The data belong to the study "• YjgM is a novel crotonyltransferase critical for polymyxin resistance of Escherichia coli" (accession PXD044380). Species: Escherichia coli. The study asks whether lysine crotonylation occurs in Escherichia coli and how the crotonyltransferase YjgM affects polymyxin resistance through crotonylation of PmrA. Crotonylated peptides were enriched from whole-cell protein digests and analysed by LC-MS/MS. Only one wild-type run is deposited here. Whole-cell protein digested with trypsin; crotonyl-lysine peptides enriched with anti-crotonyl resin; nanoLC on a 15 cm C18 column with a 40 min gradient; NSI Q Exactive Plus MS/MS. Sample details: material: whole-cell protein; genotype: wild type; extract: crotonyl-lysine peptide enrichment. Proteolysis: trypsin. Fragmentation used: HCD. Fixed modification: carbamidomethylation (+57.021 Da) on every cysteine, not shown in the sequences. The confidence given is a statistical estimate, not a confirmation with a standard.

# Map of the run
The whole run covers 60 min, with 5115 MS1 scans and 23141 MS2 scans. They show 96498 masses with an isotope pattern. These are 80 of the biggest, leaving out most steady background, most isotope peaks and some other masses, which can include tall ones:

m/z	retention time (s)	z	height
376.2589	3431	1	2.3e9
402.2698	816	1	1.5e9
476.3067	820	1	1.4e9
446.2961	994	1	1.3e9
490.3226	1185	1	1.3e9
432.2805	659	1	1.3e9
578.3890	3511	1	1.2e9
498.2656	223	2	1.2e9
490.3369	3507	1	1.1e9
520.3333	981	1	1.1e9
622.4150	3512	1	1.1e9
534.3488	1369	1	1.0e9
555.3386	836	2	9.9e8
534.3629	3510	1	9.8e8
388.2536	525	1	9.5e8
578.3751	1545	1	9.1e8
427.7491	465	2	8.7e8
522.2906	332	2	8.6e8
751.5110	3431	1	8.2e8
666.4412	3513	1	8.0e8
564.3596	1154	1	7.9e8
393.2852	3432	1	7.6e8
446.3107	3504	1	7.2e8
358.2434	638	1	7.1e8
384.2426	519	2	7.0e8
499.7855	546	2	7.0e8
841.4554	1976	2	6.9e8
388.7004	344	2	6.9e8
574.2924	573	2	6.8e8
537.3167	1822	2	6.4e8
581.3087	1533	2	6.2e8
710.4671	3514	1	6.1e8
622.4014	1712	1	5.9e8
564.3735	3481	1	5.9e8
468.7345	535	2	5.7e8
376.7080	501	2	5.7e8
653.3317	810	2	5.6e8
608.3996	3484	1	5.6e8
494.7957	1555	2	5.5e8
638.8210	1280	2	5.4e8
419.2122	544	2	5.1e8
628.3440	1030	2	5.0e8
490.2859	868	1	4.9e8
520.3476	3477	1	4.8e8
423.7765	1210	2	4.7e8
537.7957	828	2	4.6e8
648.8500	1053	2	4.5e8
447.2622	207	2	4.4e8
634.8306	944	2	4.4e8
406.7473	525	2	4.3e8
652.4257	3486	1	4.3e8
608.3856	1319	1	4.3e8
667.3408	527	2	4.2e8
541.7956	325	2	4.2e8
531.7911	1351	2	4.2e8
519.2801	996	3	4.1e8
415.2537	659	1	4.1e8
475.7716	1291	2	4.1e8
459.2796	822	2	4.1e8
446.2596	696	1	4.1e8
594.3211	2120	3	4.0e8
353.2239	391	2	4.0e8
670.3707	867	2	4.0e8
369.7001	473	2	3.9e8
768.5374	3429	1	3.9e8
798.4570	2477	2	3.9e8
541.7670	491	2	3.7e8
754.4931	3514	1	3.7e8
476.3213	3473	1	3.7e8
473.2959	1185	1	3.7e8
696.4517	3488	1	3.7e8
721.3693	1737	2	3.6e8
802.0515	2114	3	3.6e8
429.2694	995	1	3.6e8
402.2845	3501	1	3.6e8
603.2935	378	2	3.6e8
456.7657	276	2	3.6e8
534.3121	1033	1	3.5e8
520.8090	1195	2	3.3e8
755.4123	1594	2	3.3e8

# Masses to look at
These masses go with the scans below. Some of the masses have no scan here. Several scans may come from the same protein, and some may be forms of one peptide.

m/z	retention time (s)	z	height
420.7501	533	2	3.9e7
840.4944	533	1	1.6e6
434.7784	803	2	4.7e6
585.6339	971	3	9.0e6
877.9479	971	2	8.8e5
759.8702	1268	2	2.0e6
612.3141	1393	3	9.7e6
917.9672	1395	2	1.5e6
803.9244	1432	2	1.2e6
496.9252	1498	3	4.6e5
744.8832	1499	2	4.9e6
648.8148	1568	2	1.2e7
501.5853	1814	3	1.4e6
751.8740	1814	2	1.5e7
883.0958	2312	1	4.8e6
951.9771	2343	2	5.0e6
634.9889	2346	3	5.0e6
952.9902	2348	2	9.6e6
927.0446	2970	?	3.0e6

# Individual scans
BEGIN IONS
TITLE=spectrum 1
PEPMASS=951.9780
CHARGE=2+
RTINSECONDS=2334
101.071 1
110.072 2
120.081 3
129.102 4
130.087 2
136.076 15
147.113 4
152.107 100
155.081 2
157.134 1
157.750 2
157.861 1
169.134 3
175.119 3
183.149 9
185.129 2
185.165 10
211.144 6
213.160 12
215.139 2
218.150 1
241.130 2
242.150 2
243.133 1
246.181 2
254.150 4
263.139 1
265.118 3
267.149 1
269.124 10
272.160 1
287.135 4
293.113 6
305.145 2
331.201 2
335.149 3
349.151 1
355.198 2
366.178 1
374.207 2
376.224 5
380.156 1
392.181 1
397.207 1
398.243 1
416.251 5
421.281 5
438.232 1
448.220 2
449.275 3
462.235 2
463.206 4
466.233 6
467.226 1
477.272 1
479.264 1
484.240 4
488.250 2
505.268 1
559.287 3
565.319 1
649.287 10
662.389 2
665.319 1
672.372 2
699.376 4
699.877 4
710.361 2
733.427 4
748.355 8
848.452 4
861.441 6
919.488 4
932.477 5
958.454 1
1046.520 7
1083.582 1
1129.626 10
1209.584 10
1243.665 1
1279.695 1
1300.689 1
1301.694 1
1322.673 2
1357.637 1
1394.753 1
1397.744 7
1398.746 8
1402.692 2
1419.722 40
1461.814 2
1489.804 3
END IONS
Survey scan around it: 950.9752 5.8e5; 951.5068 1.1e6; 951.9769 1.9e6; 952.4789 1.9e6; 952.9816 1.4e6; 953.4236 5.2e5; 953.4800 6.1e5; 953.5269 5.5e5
Assignment: ETGK[Crotonyl]PIYNAIVWQCR, probability 99%
Source protein: Glycerol kinase (glpK, P0A6F4)
Interpreted peaks: 175.119 y1 | 335.149 y2 | 463.206 y3 | 649.287 y4 | 748.355 y5 | 861.441 y6 | 932.477 y7 | 1046.520 y8 | 1209.584 y9 | 1322.673 y10 | 1419.722 y11 | 710.361 y11^2 | 484.240 b4 | 1402.692 y11-NH3 | 466.233 b4-H2O | 349.151 YNA internal | 355.198 TGK[Crotonyl] internal | 374.207 PIY internal | 398.243 NAIV internal | 462.235 IYNA internal | 488.250 PIYN internal | 559.287 PIYNA internal | 672.372 PIYNAI internal | 101.071 imm Q | 136.076 imm Y

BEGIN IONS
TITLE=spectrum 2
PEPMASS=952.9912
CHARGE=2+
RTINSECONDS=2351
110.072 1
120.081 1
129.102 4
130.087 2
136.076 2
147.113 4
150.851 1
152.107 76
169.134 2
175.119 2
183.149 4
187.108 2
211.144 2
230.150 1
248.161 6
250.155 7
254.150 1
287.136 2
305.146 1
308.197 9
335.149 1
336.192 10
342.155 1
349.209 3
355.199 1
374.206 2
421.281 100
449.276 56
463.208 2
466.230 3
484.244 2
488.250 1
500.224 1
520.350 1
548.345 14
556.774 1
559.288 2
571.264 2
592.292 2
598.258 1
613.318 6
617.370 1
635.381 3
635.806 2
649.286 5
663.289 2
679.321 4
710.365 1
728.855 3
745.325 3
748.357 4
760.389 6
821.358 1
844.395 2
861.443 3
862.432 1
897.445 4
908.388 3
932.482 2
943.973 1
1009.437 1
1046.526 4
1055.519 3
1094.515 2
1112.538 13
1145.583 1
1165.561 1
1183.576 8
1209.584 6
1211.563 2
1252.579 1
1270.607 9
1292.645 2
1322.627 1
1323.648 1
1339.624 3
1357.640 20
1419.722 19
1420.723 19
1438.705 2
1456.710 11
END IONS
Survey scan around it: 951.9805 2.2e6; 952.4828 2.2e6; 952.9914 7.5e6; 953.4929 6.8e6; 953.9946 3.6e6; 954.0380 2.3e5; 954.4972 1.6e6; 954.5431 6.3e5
Assignment: ETGK[Crotonyl]PIYNAIVWQCR picked at isotope +2, probability 40%; or none of these, probability 60%
Source protein: Glycerol kinase (glpK, P0A6F4), if the peptide is right
Interpreted peaks: 175.119 y1 | 335.149 y2 | 463.208 y3 | 649.286 y4 | 748.357 y5 | 861.443 y6 | 932.482 y7 | 1046.526 y8 | 1209.584 y9 | 1419.722 y11 | 710.365 y11^2 | 484.244 b4 | 466.230 b4-H2O | 136.076 imm Y | 1420.723 y11 13C

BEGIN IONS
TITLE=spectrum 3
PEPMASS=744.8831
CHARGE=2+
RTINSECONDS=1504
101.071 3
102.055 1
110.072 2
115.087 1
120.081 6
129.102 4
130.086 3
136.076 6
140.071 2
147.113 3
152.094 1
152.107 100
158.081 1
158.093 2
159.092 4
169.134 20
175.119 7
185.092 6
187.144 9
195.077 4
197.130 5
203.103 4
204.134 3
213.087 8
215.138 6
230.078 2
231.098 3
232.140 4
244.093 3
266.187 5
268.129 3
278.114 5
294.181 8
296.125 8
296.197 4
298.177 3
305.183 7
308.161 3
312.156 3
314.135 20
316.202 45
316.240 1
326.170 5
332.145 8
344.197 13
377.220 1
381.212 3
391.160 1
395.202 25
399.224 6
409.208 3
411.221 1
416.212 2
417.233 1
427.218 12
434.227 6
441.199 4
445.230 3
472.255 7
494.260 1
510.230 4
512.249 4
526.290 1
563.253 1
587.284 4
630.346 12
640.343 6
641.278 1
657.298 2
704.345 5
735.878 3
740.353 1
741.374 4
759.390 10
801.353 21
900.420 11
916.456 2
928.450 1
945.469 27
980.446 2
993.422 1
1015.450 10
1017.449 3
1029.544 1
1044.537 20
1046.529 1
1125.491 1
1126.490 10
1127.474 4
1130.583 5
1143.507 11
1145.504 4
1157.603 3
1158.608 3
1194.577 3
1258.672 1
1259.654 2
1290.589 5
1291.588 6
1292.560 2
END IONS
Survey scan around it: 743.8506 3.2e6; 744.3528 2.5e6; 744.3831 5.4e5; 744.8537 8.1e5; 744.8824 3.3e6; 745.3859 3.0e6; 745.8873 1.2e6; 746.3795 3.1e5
Assignment: ETTIVWEK[Crotonyl]ETGK, probability 90%
Source protein: Glycerol kinase (glpK, P0A6F4)
Interpreted peaks: 147.113 y1 | 204.134 y2 | 305.183 y3 | 434.227 y4 | 630.346 y5 | 759.390 y6 | 945.469 y7 | 1044.537 y8 | 1258.672 y10 | 231.098 b2 | 332.145 b3 | 445.230 b4 | 129.102 y1-H2O | 130.086 y1-NH3 | 416.212 y4-H2O | 741.374 y6-H2O | 928.450 y7-NH3 | 213.087 b2-H2O | 314.135 b3-H2O | 427.218 b4-H2O | 526.290 b5-H2O | 102.055 a1 | 203.103 a2 | 417.233 a4 | 735.878 prec-H2O^2 | 512.249 WEK[Crotonyl] internal | 159.092 imm W

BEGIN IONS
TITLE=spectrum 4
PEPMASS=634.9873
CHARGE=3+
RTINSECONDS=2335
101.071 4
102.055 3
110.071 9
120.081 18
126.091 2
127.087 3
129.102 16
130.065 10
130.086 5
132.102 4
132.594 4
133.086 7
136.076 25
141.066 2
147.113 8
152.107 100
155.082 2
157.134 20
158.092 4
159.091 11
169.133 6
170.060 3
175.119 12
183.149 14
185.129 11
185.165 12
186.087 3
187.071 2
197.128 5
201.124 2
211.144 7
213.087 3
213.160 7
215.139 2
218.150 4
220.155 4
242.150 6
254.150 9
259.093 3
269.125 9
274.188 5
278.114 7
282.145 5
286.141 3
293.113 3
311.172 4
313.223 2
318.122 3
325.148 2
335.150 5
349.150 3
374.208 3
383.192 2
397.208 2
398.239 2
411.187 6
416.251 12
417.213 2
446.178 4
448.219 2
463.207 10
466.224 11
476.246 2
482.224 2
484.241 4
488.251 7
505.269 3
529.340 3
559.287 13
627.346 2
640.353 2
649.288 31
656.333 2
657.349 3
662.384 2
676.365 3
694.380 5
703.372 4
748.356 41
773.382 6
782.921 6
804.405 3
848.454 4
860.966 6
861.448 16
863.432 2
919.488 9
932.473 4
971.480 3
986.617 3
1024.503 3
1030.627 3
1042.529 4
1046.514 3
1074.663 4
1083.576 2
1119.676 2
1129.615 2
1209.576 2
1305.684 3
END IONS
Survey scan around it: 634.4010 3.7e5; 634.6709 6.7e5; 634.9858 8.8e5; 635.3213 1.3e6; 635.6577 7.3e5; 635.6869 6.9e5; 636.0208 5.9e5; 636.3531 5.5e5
Same neutral mass as scan 1, at another charge and at about the same time. The peaks in common include that scan's y2, y3, y4, y5, y6, y7, y8 and y9.
Assignment: ETGK[Crotonyl]PIYNAIVWQCR, probability 99%
Source protein: Glycerol kinase (glpK, P0A6F4)
Interpreted peaks: 175.119 y1 | 335.150 y2 | 463.207 y3 | 649.288 y4 | 325.148 y4^2 | 748.356 y5 | 861.448 y6 | 932.473 y7 | 1046.514 y8 | 1209.576 y9 | 484.241 b4 | 694.380 b6 | 971.480 b8 | 1042.529 b9 | 158.092 y1-NH3 | 318.122 y2-NH3 | 446.178 y3-NH3 | 213.087 b2-H2O | 466.224 b4-H2O | 282.145 b5-H2O^2 | 676.365 b6-H2O | 1024.503 b9-H2O | 102.055 a1 | 349.150 YNA internal | 374.208 PIY internal | 398.239 NAIV internal | 488.251 PIYN internal | 559.287 PIYNA internal | 101.071 imm Q | 136.076 imm Y | 159.091 imm W

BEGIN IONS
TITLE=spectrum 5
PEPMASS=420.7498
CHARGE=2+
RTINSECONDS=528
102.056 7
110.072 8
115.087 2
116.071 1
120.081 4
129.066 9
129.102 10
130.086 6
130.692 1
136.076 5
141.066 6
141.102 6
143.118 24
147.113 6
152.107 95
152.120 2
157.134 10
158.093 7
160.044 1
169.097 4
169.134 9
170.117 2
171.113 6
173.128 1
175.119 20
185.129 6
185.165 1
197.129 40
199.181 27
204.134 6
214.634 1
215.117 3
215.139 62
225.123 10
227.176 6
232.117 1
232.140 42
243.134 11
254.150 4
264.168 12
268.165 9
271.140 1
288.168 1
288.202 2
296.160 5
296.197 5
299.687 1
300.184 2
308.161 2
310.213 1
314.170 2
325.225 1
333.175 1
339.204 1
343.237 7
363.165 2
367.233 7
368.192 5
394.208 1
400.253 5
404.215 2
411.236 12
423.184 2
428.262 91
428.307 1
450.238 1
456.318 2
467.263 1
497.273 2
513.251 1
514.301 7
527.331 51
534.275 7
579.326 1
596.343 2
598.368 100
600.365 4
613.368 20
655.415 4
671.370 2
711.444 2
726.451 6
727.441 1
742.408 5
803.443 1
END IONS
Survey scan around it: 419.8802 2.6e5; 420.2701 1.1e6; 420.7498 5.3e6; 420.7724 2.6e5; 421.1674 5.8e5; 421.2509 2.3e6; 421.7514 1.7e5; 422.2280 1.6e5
Assignment: ELAVK[Crotonyl]GR, probability 99%
Source protein: Dihydrolipoyllysine-residue succinyltransferase component of 2-oxoglutarate dehydrogenase complex (sucB, P0AFG7)
Interpreted peaks: 175.119 y1 | 232.140 y2 | 428.262 y3 | 527.331 y4 | 264.168 y4^2 | 598.368 y5 | 299.687 y5^2 | 243.134 b2 | 314.170 b3 | 158.093 y1-NH3 | 411.236 y3-NH3 | 225.123 b2-H2O | 296.160 b3-H2O | 102.056 a1 | 215.139 a2 | 143.118 AV-CO internal | 157.134 LA-CO internal | 171.113 AV internal | 185.129 LA internal | 254.150 K[Crotonyl]G internal | 296.197 VK[Crotonyl] internal | 367.233 AVK[Crotonyl] internal

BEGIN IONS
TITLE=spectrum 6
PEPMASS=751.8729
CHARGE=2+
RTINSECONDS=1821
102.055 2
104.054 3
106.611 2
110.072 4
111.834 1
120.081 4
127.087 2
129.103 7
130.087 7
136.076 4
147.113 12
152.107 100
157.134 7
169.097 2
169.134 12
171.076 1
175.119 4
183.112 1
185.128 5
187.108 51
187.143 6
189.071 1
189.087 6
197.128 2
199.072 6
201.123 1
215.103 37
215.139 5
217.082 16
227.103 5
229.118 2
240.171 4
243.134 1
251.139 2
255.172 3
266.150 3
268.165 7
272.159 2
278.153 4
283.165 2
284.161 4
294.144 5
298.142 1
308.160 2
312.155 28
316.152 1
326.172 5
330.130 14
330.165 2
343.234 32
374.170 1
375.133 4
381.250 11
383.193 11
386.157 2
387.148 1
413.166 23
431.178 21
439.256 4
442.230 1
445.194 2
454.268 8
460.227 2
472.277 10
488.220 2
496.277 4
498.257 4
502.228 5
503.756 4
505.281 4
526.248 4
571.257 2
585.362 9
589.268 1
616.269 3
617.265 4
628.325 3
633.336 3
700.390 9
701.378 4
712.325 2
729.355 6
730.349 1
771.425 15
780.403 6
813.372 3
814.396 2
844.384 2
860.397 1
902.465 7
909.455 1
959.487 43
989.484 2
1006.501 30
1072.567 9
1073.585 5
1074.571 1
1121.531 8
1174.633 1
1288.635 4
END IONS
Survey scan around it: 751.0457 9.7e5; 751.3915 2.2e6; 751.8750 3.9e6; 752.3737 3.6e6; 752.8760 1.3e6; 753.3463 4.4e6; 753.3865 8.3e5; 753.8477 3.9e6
Assignment: DVDTLGMADIEK[Crotonyl]K, probability 99%
Source protein: Dihydrolipoyllysine-residue succinyltransferase component of 2-oxoglutarate dehydrogenase complex (sucB, P0AFG7)
Interpreted peaks: 147.113 y1 | 343.234 y2 | 472.277 y3 | 585.362 y4 | 700.390 y5 | 771.425 y6 | 902.465 y7 | 959.487 y8 | 1072.567 y9 | 1288.635 y11 | 215.103 b2 | 330.130 b3 | 431.178 b4 | 129.103 y1-H2O | 130.087 y1-NH3 | 454.268 y3-H2O | 413.166 b4-H2O | 526.248 b5-H2O | 187.108 a2 | 187.143 TL-CO internal | 189.071 GM internal | 189.087 DT-CO internal | 197.128 TL-H2O internal | 199.072 DT-H2O internal | 201.123 DI-CO internal | 215.139 TL internal | 217.082 DT internal | 229.118 DI internal | 243.134 IE internal | 272.159 TLG internal | 298.142 VDT-H2O internal | 308.160 EK[Crotonyl]-H2O internal | 312.155 DTL-H2O internal | 316.152 VDT internal | 326.172 EK[Crotonyl] internal | 330.165 DTL internal | 375.133 GMAD internal | 439.256 IEK[Crotonyl] internal | 102.055 imm E | 104.054 imm M

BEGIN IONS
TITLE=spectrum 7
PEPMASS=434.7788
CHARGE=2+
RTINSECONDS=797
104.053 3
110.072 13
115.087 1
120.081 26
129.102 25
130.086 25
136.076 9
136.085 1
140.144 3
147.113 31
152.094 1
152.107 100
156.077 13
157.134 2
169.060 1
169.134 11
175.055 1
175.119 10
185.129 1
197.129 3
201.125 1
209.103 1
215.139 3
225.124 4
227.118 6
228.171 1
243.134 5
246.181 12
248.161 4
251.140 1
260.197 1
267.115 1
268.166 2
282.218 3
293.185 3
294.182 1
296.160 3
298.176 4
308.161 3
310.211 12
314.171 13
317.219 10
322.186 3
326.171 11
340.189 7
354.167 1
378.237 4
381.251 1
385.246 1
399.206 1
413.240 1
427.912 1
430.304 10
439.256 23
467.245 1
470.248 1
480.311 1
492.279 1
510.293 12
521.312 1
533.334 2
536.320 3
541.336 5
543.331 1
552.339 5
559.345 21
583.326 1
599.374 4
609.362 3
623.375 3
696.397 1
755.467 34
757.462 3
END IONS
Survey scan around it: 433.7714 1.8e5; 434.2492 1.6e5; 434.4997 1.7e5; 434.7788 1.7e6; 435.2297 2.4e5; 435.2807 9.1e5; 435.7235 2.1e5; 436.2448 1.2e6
Assignment: IK[Crotonyl]ELAVK, probability 99%
Source protein: Dihydrolipoyllysine-residue succinyltransferase component of 2-oxoglutarate dehydrogenase complex (sucB, P0AFG7)
Interpreted peaks: 147.113 y1 | 246.181 y2 | 317.219 y3 | 430.304 y4 | 559.345 y5 | 755.467 y6 | 378.237 y6^2 | 310.211 b2 | 439.256 b3 | 552.339 b4 | 623.375 b5 | 129.102 y1-H2O | 130.086 y1-NH3 | 228.171 y2-H2O | 541.336 y5-H2O | 293.185 b2-NH3 | 282.218 a2 | 296.160 ELA-H2O internal | 314.171 ELA internal | 413.240 ELAV internal | 510.293 K[Crotonyl]ELA internal

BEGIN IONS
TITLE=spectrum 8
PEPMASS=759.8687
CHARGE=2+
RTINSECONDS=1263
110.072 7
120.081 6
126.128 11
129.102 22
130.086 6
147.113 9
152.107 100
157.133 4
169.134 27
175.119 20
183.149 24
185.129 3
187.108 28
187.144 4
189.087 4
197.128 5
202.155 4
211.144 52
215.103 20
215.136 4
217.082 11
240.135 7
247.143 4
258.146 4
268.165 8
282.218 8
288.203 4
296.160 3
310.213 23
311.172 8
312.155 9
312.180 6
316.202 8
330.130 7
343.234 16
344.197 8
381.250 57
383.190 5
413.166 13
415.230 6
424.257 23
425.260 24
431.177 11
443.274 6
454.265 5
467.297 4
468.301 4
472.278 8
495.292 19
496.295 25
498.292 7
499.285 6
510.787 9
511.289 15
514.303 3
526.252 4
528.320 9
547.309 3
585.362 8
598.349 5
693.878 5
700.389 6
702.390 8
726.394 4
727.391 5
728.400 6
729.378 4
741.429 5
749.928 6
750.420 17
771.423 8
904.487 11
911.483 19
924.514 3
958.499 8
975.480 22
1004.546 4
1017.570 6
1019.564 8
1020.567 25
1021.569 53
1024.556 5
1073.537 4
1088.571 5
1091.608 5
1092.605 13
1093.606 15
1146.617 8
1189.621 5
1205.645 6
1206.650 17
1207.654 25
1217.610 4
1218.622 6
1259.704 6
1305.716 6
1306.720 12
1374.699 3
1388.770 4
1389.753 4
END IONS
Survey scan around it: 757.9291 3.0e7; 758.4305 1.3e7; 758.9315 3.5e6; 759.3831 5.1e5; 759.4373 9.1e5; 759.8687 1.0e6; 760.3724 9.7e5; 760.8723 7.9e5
Relative to scan 6, the neutral mass is about 15.99 Da heavier. Shared peaks include scan 6's b3, b4, y1, y2, y3, y4, y5 and y6. Moved by the same mass: that scan's y8 to 975.480, y9 to 1088.571.
Assignment: DVDTLGM[Oxidation]ADIEK[Crotonyl]K, probability 99%
Source protein: Dihydrolipoyllysine-residue succinyltransferase component of 2-oxoglutarate dehydrogenase complex (sucB, P0AFG7)
Interpreted peaks: 147.113 y1 | 343.234 y2 | 472.278 y3 | 585.362 y4 | 700.389 y5 | 771.423 y6 | 975.480 y8 | 1088.571 y9 | 1189.621 y10 | 215.103 b2 | 330.130 b3 | 431.177 b4 | 129.102 y1-H2O | 130.086 y1-NH3 | 454.265 y3-H2O | 911.483 y8-CH4SO | 413.166 b4-H2O | 526.252 b5-H2O | 187.108 a2

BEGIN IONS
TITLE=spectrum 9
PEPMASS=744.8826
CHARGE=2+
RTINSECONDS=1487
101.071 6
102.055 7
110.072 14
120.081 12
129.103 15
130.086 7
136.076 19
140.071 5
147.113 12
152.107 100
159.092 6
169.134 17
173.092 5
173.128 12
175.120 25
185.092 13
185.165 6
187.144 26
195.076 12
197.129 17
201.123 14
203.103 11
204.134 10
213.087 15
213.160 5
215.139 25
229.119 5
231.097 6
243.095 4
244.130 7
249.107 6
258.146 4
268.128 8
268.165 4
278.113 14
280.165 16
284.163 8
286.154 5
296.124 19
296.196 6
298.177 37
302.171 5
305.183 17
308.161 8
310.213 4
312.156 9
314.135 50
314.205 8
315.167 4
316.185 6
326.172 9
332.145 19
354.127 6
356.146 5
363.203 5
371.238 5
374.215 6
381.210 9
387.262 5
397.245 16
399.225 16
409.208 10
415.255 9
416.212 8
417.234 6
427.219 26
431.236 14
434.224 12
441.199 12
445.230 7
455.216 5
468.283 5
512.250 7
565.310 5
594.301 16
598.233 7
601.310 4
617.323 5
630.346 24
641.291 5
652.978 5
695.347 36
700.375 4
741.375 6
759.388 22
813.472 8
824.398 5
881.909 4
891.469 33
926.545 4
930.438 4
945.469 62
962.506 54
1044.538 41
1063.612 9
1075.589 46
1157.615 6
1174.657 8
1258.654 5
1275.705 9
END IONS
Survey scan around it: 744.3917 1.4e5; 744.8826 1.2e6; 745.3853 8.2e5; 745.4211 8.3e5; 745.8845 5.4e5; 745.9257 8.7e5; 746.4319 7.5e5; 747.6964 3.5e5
Same precursor as scan 3 and at about the same time. Shared peaks include scan 3's y1, y2, y3, y4, y5, y6, y7 and y8.
Assignment: ETTIVWEK[Crotonyl]ETGK, probability 90%
Source protein: Glycerol kinase (glpK, P0A6F4)
Interpreted peaks: 147.113 y1 | 204.134 y2 | 305.183 y3 | 434.224 y4 | 630.346 y5 | 759.388 y6 | 945.469 y7 | 1044.538 y8 | 1157.615 y9 | 231.097 b2 | 332.145 b3 | 445.230 b4 | 129.103 y1-H2O | 130.086 y1-NH3 | 416.212 y4-H2O | 741.375 y6-H2O | 213.087 b2-H2O | 314.135 b3-H2O | 427.219 b4-H2O | 102.055 a1 | 203.103 a2 | 417.234 a4 | 296.196 TIV-H2O internal | 298.177 TTI-H2O internal | 314.205 TIV internal | 316.185 TTI internal | 415.255 TTIV internal | 455.216 EK[Crotonyl]E internal | 512.250 WEK[Crotonyl] internal | 641.291 WEK[Crotonyl]E internal | 159.092 imm W

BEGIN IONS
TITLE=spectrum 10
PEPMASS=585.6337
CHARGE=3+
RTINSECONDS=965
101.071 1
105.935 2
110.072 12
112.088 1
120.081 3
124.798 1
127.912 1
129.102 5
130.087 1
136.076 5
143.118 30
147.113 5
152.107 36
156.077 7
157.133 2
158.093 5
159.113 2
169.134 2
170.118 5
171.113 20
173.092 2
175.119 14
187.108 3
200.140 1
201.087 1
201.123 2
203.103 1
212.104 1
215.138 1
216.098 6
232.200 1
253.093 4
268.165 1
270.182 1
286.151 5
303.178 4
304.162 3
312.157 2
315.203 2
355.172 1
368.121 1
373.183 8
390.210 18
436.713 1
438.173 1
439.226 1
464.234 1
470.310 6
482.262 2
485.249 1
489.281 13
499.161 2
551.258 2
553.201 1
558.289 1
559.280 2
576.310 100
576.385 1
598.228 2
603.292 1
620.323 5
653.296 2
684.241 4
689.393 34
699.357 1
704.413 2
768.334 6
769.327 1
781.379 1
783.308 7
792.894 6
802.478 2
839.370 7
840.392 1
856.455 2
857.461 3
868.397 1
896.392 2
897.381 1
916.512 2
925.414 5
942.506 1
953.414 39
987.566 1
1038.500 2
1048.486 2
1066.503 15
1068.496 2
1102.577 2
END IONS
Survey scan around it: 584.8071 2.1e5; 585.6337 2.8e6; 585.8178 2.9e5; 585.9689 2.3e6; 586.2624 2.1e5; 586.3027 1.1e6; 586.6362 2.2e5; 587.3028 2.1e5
Assignment: AVVMDHDANIISVSQR, probability 99%
Source protein: Glycerol kinase (glpK, P0A6F4)
Interpreted peaks: 175.119 y1 | 303.178 y2 | 390.210 y3 | 489.281 y4 | 576.310 y5 | 689.393 y6 | 802.478 y7 | 916.512 y8 | 987.566 y9 | 1102.577 y10 | 620.323 y11^2 | 792.894 y14^2 | 171.113 b2 | 270.182 b3 | 768.334 b7 | 839.370 b8 | 953.414 b9 | 1066.503 b10 | 158.093 y1-NH3 | 286.151 y2-NH3 | 373.183 y3-NH3 | 559.280 y5-NH3 | 1048.486 b10-H2O | 143.118 a2 | 925.414 a9 | 1038.500 a10 | 159.113 SV-CO internal | 187.108 SV internal | 201.123 IS internal | 216.098 SQ internal | 253.093 DH internal | 368.121 DHD internal | 438.173 HDAN internal | 499.161 MDHD internal | 101.071 imm Q | 110.072 imm H | 112.088 imm R-NH3

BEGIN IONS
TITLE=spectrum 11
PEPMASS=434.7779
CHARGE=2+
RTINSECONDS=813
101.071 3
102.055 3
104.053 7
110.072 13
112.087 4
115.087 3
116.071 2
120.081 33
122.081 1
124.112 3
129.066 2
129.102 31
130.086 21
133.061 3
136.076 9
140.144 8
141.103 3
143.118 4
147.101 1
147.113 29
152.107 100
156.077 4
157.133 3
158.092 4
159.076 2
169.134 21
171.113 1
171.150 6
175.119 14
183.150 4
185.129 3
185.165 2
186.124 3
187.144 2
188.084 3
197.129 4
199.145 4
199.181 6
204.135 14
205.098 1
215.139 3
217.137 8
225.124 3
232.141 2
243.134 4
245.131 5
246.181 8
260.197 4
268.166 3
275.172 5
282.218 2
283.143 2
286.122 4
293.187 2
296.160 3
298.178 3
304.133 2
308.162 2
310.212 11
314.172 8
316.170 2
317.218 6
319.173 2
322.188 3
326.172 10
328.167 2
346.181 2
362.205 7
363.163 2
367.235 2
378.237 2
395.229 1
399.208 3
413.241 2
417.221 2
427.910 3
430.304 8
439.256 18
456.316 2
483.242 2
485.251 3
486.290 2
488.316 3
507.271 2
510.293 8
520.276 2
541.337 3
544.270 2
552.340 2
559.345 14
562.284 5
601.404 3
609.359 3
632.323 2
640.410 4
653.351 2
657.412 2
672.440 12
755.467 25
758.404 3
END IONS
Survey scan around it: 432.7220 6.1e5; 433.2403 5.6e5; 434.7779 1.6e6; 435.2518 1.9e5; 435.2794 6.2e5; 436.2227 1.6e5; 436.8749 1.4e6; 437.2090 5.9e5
Same precursor as scan 7 and at about the same time. The peaks in common include scan 7's b4, y1, y2, y3, y4, y5, y6 and y6^2.
Assignment: IK[Crotonyl]ELAVK, probability 99%
Source protein: Dihydrolipoyllysine-residue succinyltransferase component of 2-oxoglutarate dehydrogenase complex (sucB, P0AFG7)
Interpreted peaks: 147.113 y1 | 246.181 y2 | 317.218 y3 | 430.304 y4 | 559.345 y5 | 755.467 y6 | 378.237 y6^2 | 310.212 b2 | 439.256 b3 | 552.340 b4 | 129.102 y1-H2O | 130.086 y1-NH3 | 541.337 y5-H2O | 293.187 b2-NH3 | 282.218 a2 | 296.160 ELA-H2O internal | 314.172 ELA internal | 413.241 ELAV internal | 510.293 K[Crotonyl]ELA internal | 102.055 imm E

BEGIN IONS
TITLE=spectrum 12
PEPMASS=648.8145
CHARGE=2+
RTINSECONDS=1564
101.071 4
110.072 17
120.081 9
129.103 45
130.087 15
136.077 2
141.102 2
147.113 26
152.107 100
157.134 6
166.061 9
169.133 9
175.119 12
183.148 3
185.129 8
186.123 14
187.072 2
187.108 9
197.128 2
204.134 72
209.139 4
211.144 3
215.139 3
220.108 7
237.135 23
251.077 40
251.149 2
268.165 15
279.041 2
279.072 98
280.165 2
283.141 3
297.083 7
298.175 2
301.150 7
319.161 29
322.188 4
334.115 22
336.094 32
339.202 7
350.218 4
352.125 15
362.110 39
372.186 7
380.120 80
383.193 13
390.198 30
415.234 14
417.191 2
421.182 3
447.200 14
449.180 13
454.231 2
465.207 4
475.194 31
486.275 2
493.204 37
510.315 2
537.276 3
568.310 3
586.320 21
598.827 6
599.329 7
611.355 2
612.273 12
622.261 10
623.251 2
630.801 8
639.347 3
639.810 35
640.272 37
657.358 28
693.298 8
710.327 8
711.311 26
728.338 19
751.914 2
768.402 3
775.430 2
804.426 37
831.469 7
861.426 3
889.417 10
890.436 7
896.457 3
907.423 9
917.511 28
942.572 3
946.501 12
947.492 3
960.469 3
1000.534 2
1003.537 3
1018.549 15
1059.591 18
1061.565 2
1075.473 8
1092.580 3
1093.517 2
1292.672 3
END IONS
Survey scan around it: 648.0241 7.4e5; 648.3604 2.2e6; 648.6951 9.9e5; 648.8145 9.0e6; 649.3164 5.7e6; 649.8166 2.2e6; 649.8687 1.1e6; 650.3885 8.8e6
Assignment: unassigned

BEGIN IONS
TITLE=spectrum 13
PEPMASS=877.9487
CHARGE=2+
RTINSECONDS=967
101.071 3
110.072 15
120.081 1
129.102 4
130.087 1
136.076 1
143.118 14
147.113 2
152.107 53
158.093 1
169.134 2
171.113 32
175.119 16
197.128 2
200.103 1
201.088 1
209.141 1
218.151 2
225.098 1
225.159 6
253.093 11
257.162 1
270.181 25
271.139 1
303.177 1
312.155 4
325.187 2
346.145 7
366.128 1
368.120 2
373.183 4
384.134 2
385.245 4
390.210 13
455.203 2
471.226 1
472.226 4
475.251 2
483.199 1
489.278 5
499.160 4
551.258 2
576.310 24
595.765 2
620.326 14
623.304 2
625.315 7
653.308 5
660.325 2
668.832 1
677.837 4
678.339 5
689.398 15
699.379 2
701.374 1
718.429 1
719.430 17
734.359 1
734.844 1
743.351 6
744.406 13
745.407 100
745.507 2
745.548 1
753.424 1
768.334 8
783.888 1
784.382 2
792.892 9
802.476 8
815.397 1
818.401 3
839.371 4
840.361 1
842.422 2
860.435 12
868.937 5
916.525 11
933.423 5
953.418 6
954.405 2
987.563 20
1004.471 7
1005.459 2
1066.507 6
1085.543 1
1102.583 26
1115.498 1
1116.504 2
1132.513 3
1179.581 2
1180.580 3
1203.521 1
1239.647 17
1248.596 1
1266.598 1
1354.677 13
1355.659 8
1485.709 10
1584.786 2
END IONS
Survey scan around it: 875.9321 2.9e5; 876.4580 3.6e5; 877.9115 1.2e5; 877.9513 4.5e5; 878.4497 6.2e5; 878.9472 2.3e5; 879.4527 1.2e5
Same neutral mass as scan 10, at another charge and at about the same time. Shared peaks include scan 10's y5, y6, y7, y8, y9, y10, y11^2 and y14^2.
Assignment: AVVMDHDANIISVSQR, probability 99%
Source protein: Glycerol kinase (glpK, P0A6F4)
Interpreted peaks: 175.119 y1 | 303.177 y2 | 390.210 y3 | 489.278 y4 | 576.310 y5 | 689.398 y6 | 802.476 y7 | 916.525 y8 | 987.563 y9 | 1102.583 y10 | 1239.647 y11 | 620.326 y11^2 | 1354.677 y12 | 677.837 y12^2 | 1485.709 y13 | 743.351 y13^2 | 1584.786 y14 | 792.892 y14^2 | 842.422 y15^2 | 171.113 b2 | 270.181 b3 | 653.308 b6 | 768.334 b7 | 839.371 b8 | 953.418 b9 | 1066.507 b10 | 1179.581 b11 | 1266.598 b12 | 158.093 y1-NH3 | 373.183 y3-NH3 | 1085.543 y10-NH3 | 668.832 y12-H2O^2 | 734.359 y13-H2O^2 | 734.844 y13-NH3^2 | 783.888 y14-H2O^2 | 784.382 y14-NH3^2 | 1248.596 b12-H2O | 143.118 a2 | 625.315 a6 | 868.937 prec-H2O^2 | 225.098 DH-CO internal | 253.093 DH internal | 346.145 VMD internal | 368.120 DHD internal | 384.134 MDH internal | 483.199 VMDH internal | 499.160 MDHD internal | 101.071 imm Q | 110.072 imm H | 678.339 y12^2 13C

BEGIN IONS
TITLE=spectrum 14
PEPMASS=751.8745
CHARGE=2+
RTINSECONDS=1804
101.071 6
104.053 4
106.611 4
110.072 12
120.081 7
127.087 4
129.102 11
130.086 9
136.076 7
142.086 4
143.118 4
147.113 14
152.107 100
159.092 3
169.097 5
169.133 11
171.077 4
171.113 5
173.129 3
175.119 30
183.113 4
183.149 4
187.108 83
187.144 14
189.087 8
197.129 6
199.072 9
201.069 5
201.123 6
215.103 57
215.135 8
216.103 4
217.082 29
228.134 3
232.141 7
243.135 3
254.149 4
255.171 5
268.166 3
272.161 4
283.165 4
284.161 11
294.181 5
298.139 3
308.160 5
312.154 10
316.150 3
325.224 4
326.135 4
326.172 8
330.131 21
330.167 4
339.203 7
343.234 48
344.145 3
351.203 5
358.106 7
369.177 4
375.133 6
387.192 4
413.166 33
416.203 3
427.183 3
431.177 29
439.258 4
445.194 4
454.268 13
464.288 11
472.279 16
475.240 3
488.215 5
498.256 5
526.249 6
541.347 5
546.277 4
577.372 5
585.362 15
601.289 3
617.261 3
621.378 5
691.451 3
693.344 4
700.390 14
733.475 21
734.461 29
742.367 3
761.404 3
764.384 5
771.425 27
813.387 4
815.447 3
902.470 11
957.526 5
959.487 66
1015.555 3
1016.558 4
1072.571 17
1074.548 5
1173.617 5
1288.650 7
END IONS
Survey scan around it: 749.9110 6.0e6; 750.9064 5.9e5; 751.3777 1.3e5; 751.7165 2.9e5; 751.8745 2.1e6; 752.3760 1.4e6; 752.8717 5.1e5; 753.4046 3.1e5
The same precursor as scan 6 and at about the same time. Recurring here: that scan's y3, y4, y5, y6, y7, y8, y9 and y11.
Assignment: DVDTLGMADIEK[Crotonyl]K, probability 99%
Source protein: Dihydrolipoyllysine-residue succinyltransferase component of 2-oxoglutarate dehydrogenase complex (sucB, P0AFG7)
Interpreted peaks: 147.113 y1 | 343.234 y2 | 472.279 y3 | 585.362 y4 | 700.390 y5 | 771.425 y6 | 902.470 y7 | 959.487 y8 | 1072.571 y9 | 1173.617 y10 | 1288.650 y11 | 215.103 b2 | 330.131 b3 | 431.177 b4 | 601.289 b6 | 129.102 y1-H2O | 130.086 y1-NH3 | 325.224 y2-H2O | 454.268 y3-H2O | 413.166 b4-H2O | 526.249 b5-H2O | 187.108 a2 | 143.118 LG-CO internal | 171.113 LG internal | 189.087 DT-CO internal | 199.072 DT-H2O internal | 217.082 DT internal | 243.135 IE internal | 254.149 TLG-H2O internal | 272.161 TLG internal | 298.139 VDT-H2O internal | 308.160 EK[Crotonyl]-H2O internal | 312.154 DTL-H2O internal | 316.150 VDT internal | 326.172 EK[Crotonyl] internal | 330.167 DTL internal | 375.133 GMAD internal | 439.258 IEK[Crotonyl] internal | 104.053 imm M

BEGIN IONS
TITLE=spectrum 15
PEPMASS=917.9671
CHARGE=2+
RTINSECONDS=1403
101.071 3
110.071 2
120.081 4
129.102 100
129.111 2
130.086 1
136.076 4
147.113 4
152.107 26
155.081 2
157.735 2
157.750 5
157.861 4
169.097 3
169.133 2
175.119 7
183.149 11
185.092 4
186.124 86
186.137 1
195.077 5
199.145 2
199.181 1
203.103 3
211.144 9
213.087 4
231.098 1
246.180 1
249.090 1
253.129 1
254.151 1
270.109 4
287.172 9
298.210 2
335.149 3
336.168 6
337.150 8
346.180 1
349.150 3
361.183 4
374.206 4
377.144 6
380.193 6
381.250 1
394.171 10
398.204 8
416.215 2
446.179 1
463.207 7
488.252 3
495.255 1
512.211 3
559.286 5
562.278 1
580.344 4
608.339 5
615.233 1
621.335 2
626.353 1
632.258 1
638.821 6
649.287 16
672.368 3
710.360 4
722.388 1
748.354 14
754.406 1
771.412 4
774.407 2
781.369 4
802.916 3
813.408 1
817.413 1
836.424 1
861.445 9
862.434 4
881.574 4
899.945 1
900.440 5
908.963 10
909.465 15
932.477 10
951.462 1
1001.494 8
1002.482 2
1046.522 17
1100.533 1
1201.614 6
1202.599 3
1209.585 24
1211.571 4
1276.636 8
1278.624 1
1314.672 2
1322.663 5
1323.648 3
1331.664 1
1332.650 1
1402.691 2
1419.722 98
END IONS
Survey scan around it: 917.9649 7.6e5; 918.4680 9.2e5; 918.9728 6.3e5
Compared with scan 4, the neutral mass is about 68.02 Da lighter. Recurring here: that scan's y2, y3, y4, y5, y6, y7, y8 and y9. Shifted by that mass: scan 4's b4 to 416.215, b6 to 626.353.
Assignment: ETGKPIYNAIVWQCR, probability 99%
Source protein: Glycerol kinase (glpK, P0A6F4)
Interpreted peaks: 175.119 y1 | 335.149 y2 | 463.207 y3 | 649.287 y4 | 748.354 y5 | 861.445 y6 | 932.477 y7 | 1046.522 y8 | 1209.585 y9 | 1322.663 y10 | 1419.722 y11 | 710.360 y11^2 | 774.407 y12^2 | 802.916 y13^2 | 231.098 b2 | 416.215 b4 | 626.353 b6 | 446.179 y3-NH3 | 632.258 y4-NH3 | 1402.691 y11-NH3 | 213.087 b2-H2O | 270.109 b3-H2O | 398.204 b4-H2O | 495.255 b5-H2O | 608.339 b6-H2O | 771.412 b7-H2O | 203.103 a2 | 908.963 prec-H2O^2 | 909.465 prec-NH3^2 | 287.172 TGK internal | 349.150 YNA internal | 374.206 PIY internal | 488.252 PIYN internal | 559.286 PIYNA internal | 672.368 PIYNAI internal | 101.071 imm Q | 136.076 imm Y

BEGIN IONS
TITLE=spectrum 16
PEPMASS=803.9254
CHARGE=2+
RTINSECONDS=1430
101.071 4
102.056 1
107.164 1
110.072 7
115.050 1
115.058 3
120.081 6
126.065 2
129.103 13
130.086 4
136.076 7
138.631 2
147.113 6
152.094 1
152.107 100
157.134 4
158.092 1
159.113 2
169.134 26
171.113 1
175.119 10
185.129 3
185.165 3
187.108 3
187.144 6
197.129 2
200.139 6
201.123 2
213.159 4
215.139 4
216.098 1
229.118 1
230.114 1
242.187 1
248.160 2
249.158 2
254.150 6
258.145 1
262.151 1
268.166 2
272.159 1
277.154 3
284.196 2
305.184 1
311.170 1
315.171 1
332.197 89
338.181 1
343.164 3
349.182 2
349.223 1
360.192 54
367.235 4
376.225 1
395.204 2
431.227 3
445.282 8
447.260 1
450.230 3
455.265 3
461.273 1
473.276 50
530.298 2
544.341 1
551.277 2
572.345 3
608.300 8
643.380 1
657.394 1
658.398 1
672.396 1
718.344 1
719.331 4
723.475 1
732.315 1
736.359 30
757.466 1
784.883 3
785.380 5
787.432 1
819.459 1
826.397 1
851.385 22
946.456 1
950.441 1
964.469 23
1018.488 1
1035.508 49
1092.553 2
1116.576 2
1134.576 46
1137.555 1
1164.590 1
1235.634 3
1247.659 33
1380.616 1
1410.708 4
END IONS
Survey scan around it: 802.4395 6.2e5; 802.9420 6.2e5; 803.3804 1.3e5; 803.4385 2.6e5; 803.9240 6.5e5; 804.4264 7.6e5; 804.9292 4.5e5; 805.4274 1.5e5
Assignment: K[Crotonyl]YIVALDQGTTSSR, probability 99%
Source protein: Glycerol kinase (glpK, P0A6F4)
Interpreted peaks: 175.119 y1 | 262.151 y2 | 349.182 y3 | 450.230 y4 | 551.277 y5 | 608.300 y6 | 736.359 y7 | 851.385 y8 | 964.469 y9 | 1035.508 y10 | 1134.576 y11 | 1247.659 y12 | 360.192 b2 | 473.276 b3 | 572.345 b4 | 643.380 b5 | 158.092 y1-NH3 | 718.344 y7-H2O | 719.331 y7-NH3 | 946.456 y9-H2O | 1018.488 y10-NH3 | 343.164 b2-NH3 | 455.265 b3-H2O | 169.134 a1 | 332.197 a2 | 445.282 a3 | 157.134 AL-CO internal | 171.113 VA internal | 185.129 AL internal | 185.165 IV-CO internal | 201.123 LD-CO internal | 213.159 IV internal | 229.118 LD internal | 249.158 YI-CO internal | 277.154 YI internal | 284.196 IVA internal | 376.225 YIV internal | 447.260 YIVA internal | 101.071 imm Q | 136.076 imm Y

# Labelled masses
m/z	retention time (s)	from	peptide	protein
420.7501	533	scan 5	ELAVK[Crotonyl]GR	sucB
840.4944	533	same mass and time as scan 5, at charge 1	ELAVK[Crotonyl]GR	sucB
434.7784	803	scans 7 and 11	IK[Crotonyl]ELAVK	sucB
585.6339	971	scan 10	AVVMDHDANIISVSQR	glpK
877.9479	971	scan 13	AVVMDHDANIISVSQR	glpK
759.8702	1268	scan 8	DVDTLGM[Oxidation]ADIEK[Crotonyl]K	sucB
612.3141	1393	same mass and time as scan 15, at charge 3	ETGKPIYNAIVWQCR	glpK
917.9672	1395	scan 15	ETGKPIYNAIVWQCR	glpK
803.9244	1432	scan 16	K[Crotonyl]YIVALDQGTTSSR	glpK
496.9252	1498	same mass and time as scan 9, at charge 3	ETTIVWEK[Crotonyl]ETGK	glpK
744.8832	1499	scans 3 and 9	ETTIVWEK[Crotonyl]ETGK	glpK
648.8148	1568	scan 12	unlabelled	-
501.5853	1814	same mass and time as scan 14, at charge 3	DVDTLGMADIEK[Crotonyl]K	sucB
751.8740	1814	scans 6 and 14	DVDTLGMADIEK[Crotonyl]K	sucB
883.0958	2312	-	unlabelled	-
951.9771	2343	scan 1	ETGK[Crotonyl]PIYNAIVWQCR	glpK
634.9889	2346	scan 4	ETGK[Crotonyl]PIYNAIVWQCR	glpK
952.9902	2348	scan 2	ETGK[Crotonyl]PIYNAIVWQCR picked at isotope +2 (only a guess)	glpK, if the peptide is right
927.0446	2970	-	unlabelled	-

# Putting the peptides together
- Scans 1, 3, 4, 9, 10, 13, 15 and 16: 4 peptides of Glycerol kinase (glpK, P0A6F4). These scans cover residues 5-34 and 85-107 of its 502 residues. Scan 2 may belong here too.
- Scans 5, 6, 7, 8, 11 and 14: 3 peptides of Dihydrolipoyllysine-residue succinyltransferase component of 2-oxoglutarate dehydrogenase complex (sucB, P0AFG7). These scans cover residues 286-307 of its 405 residues.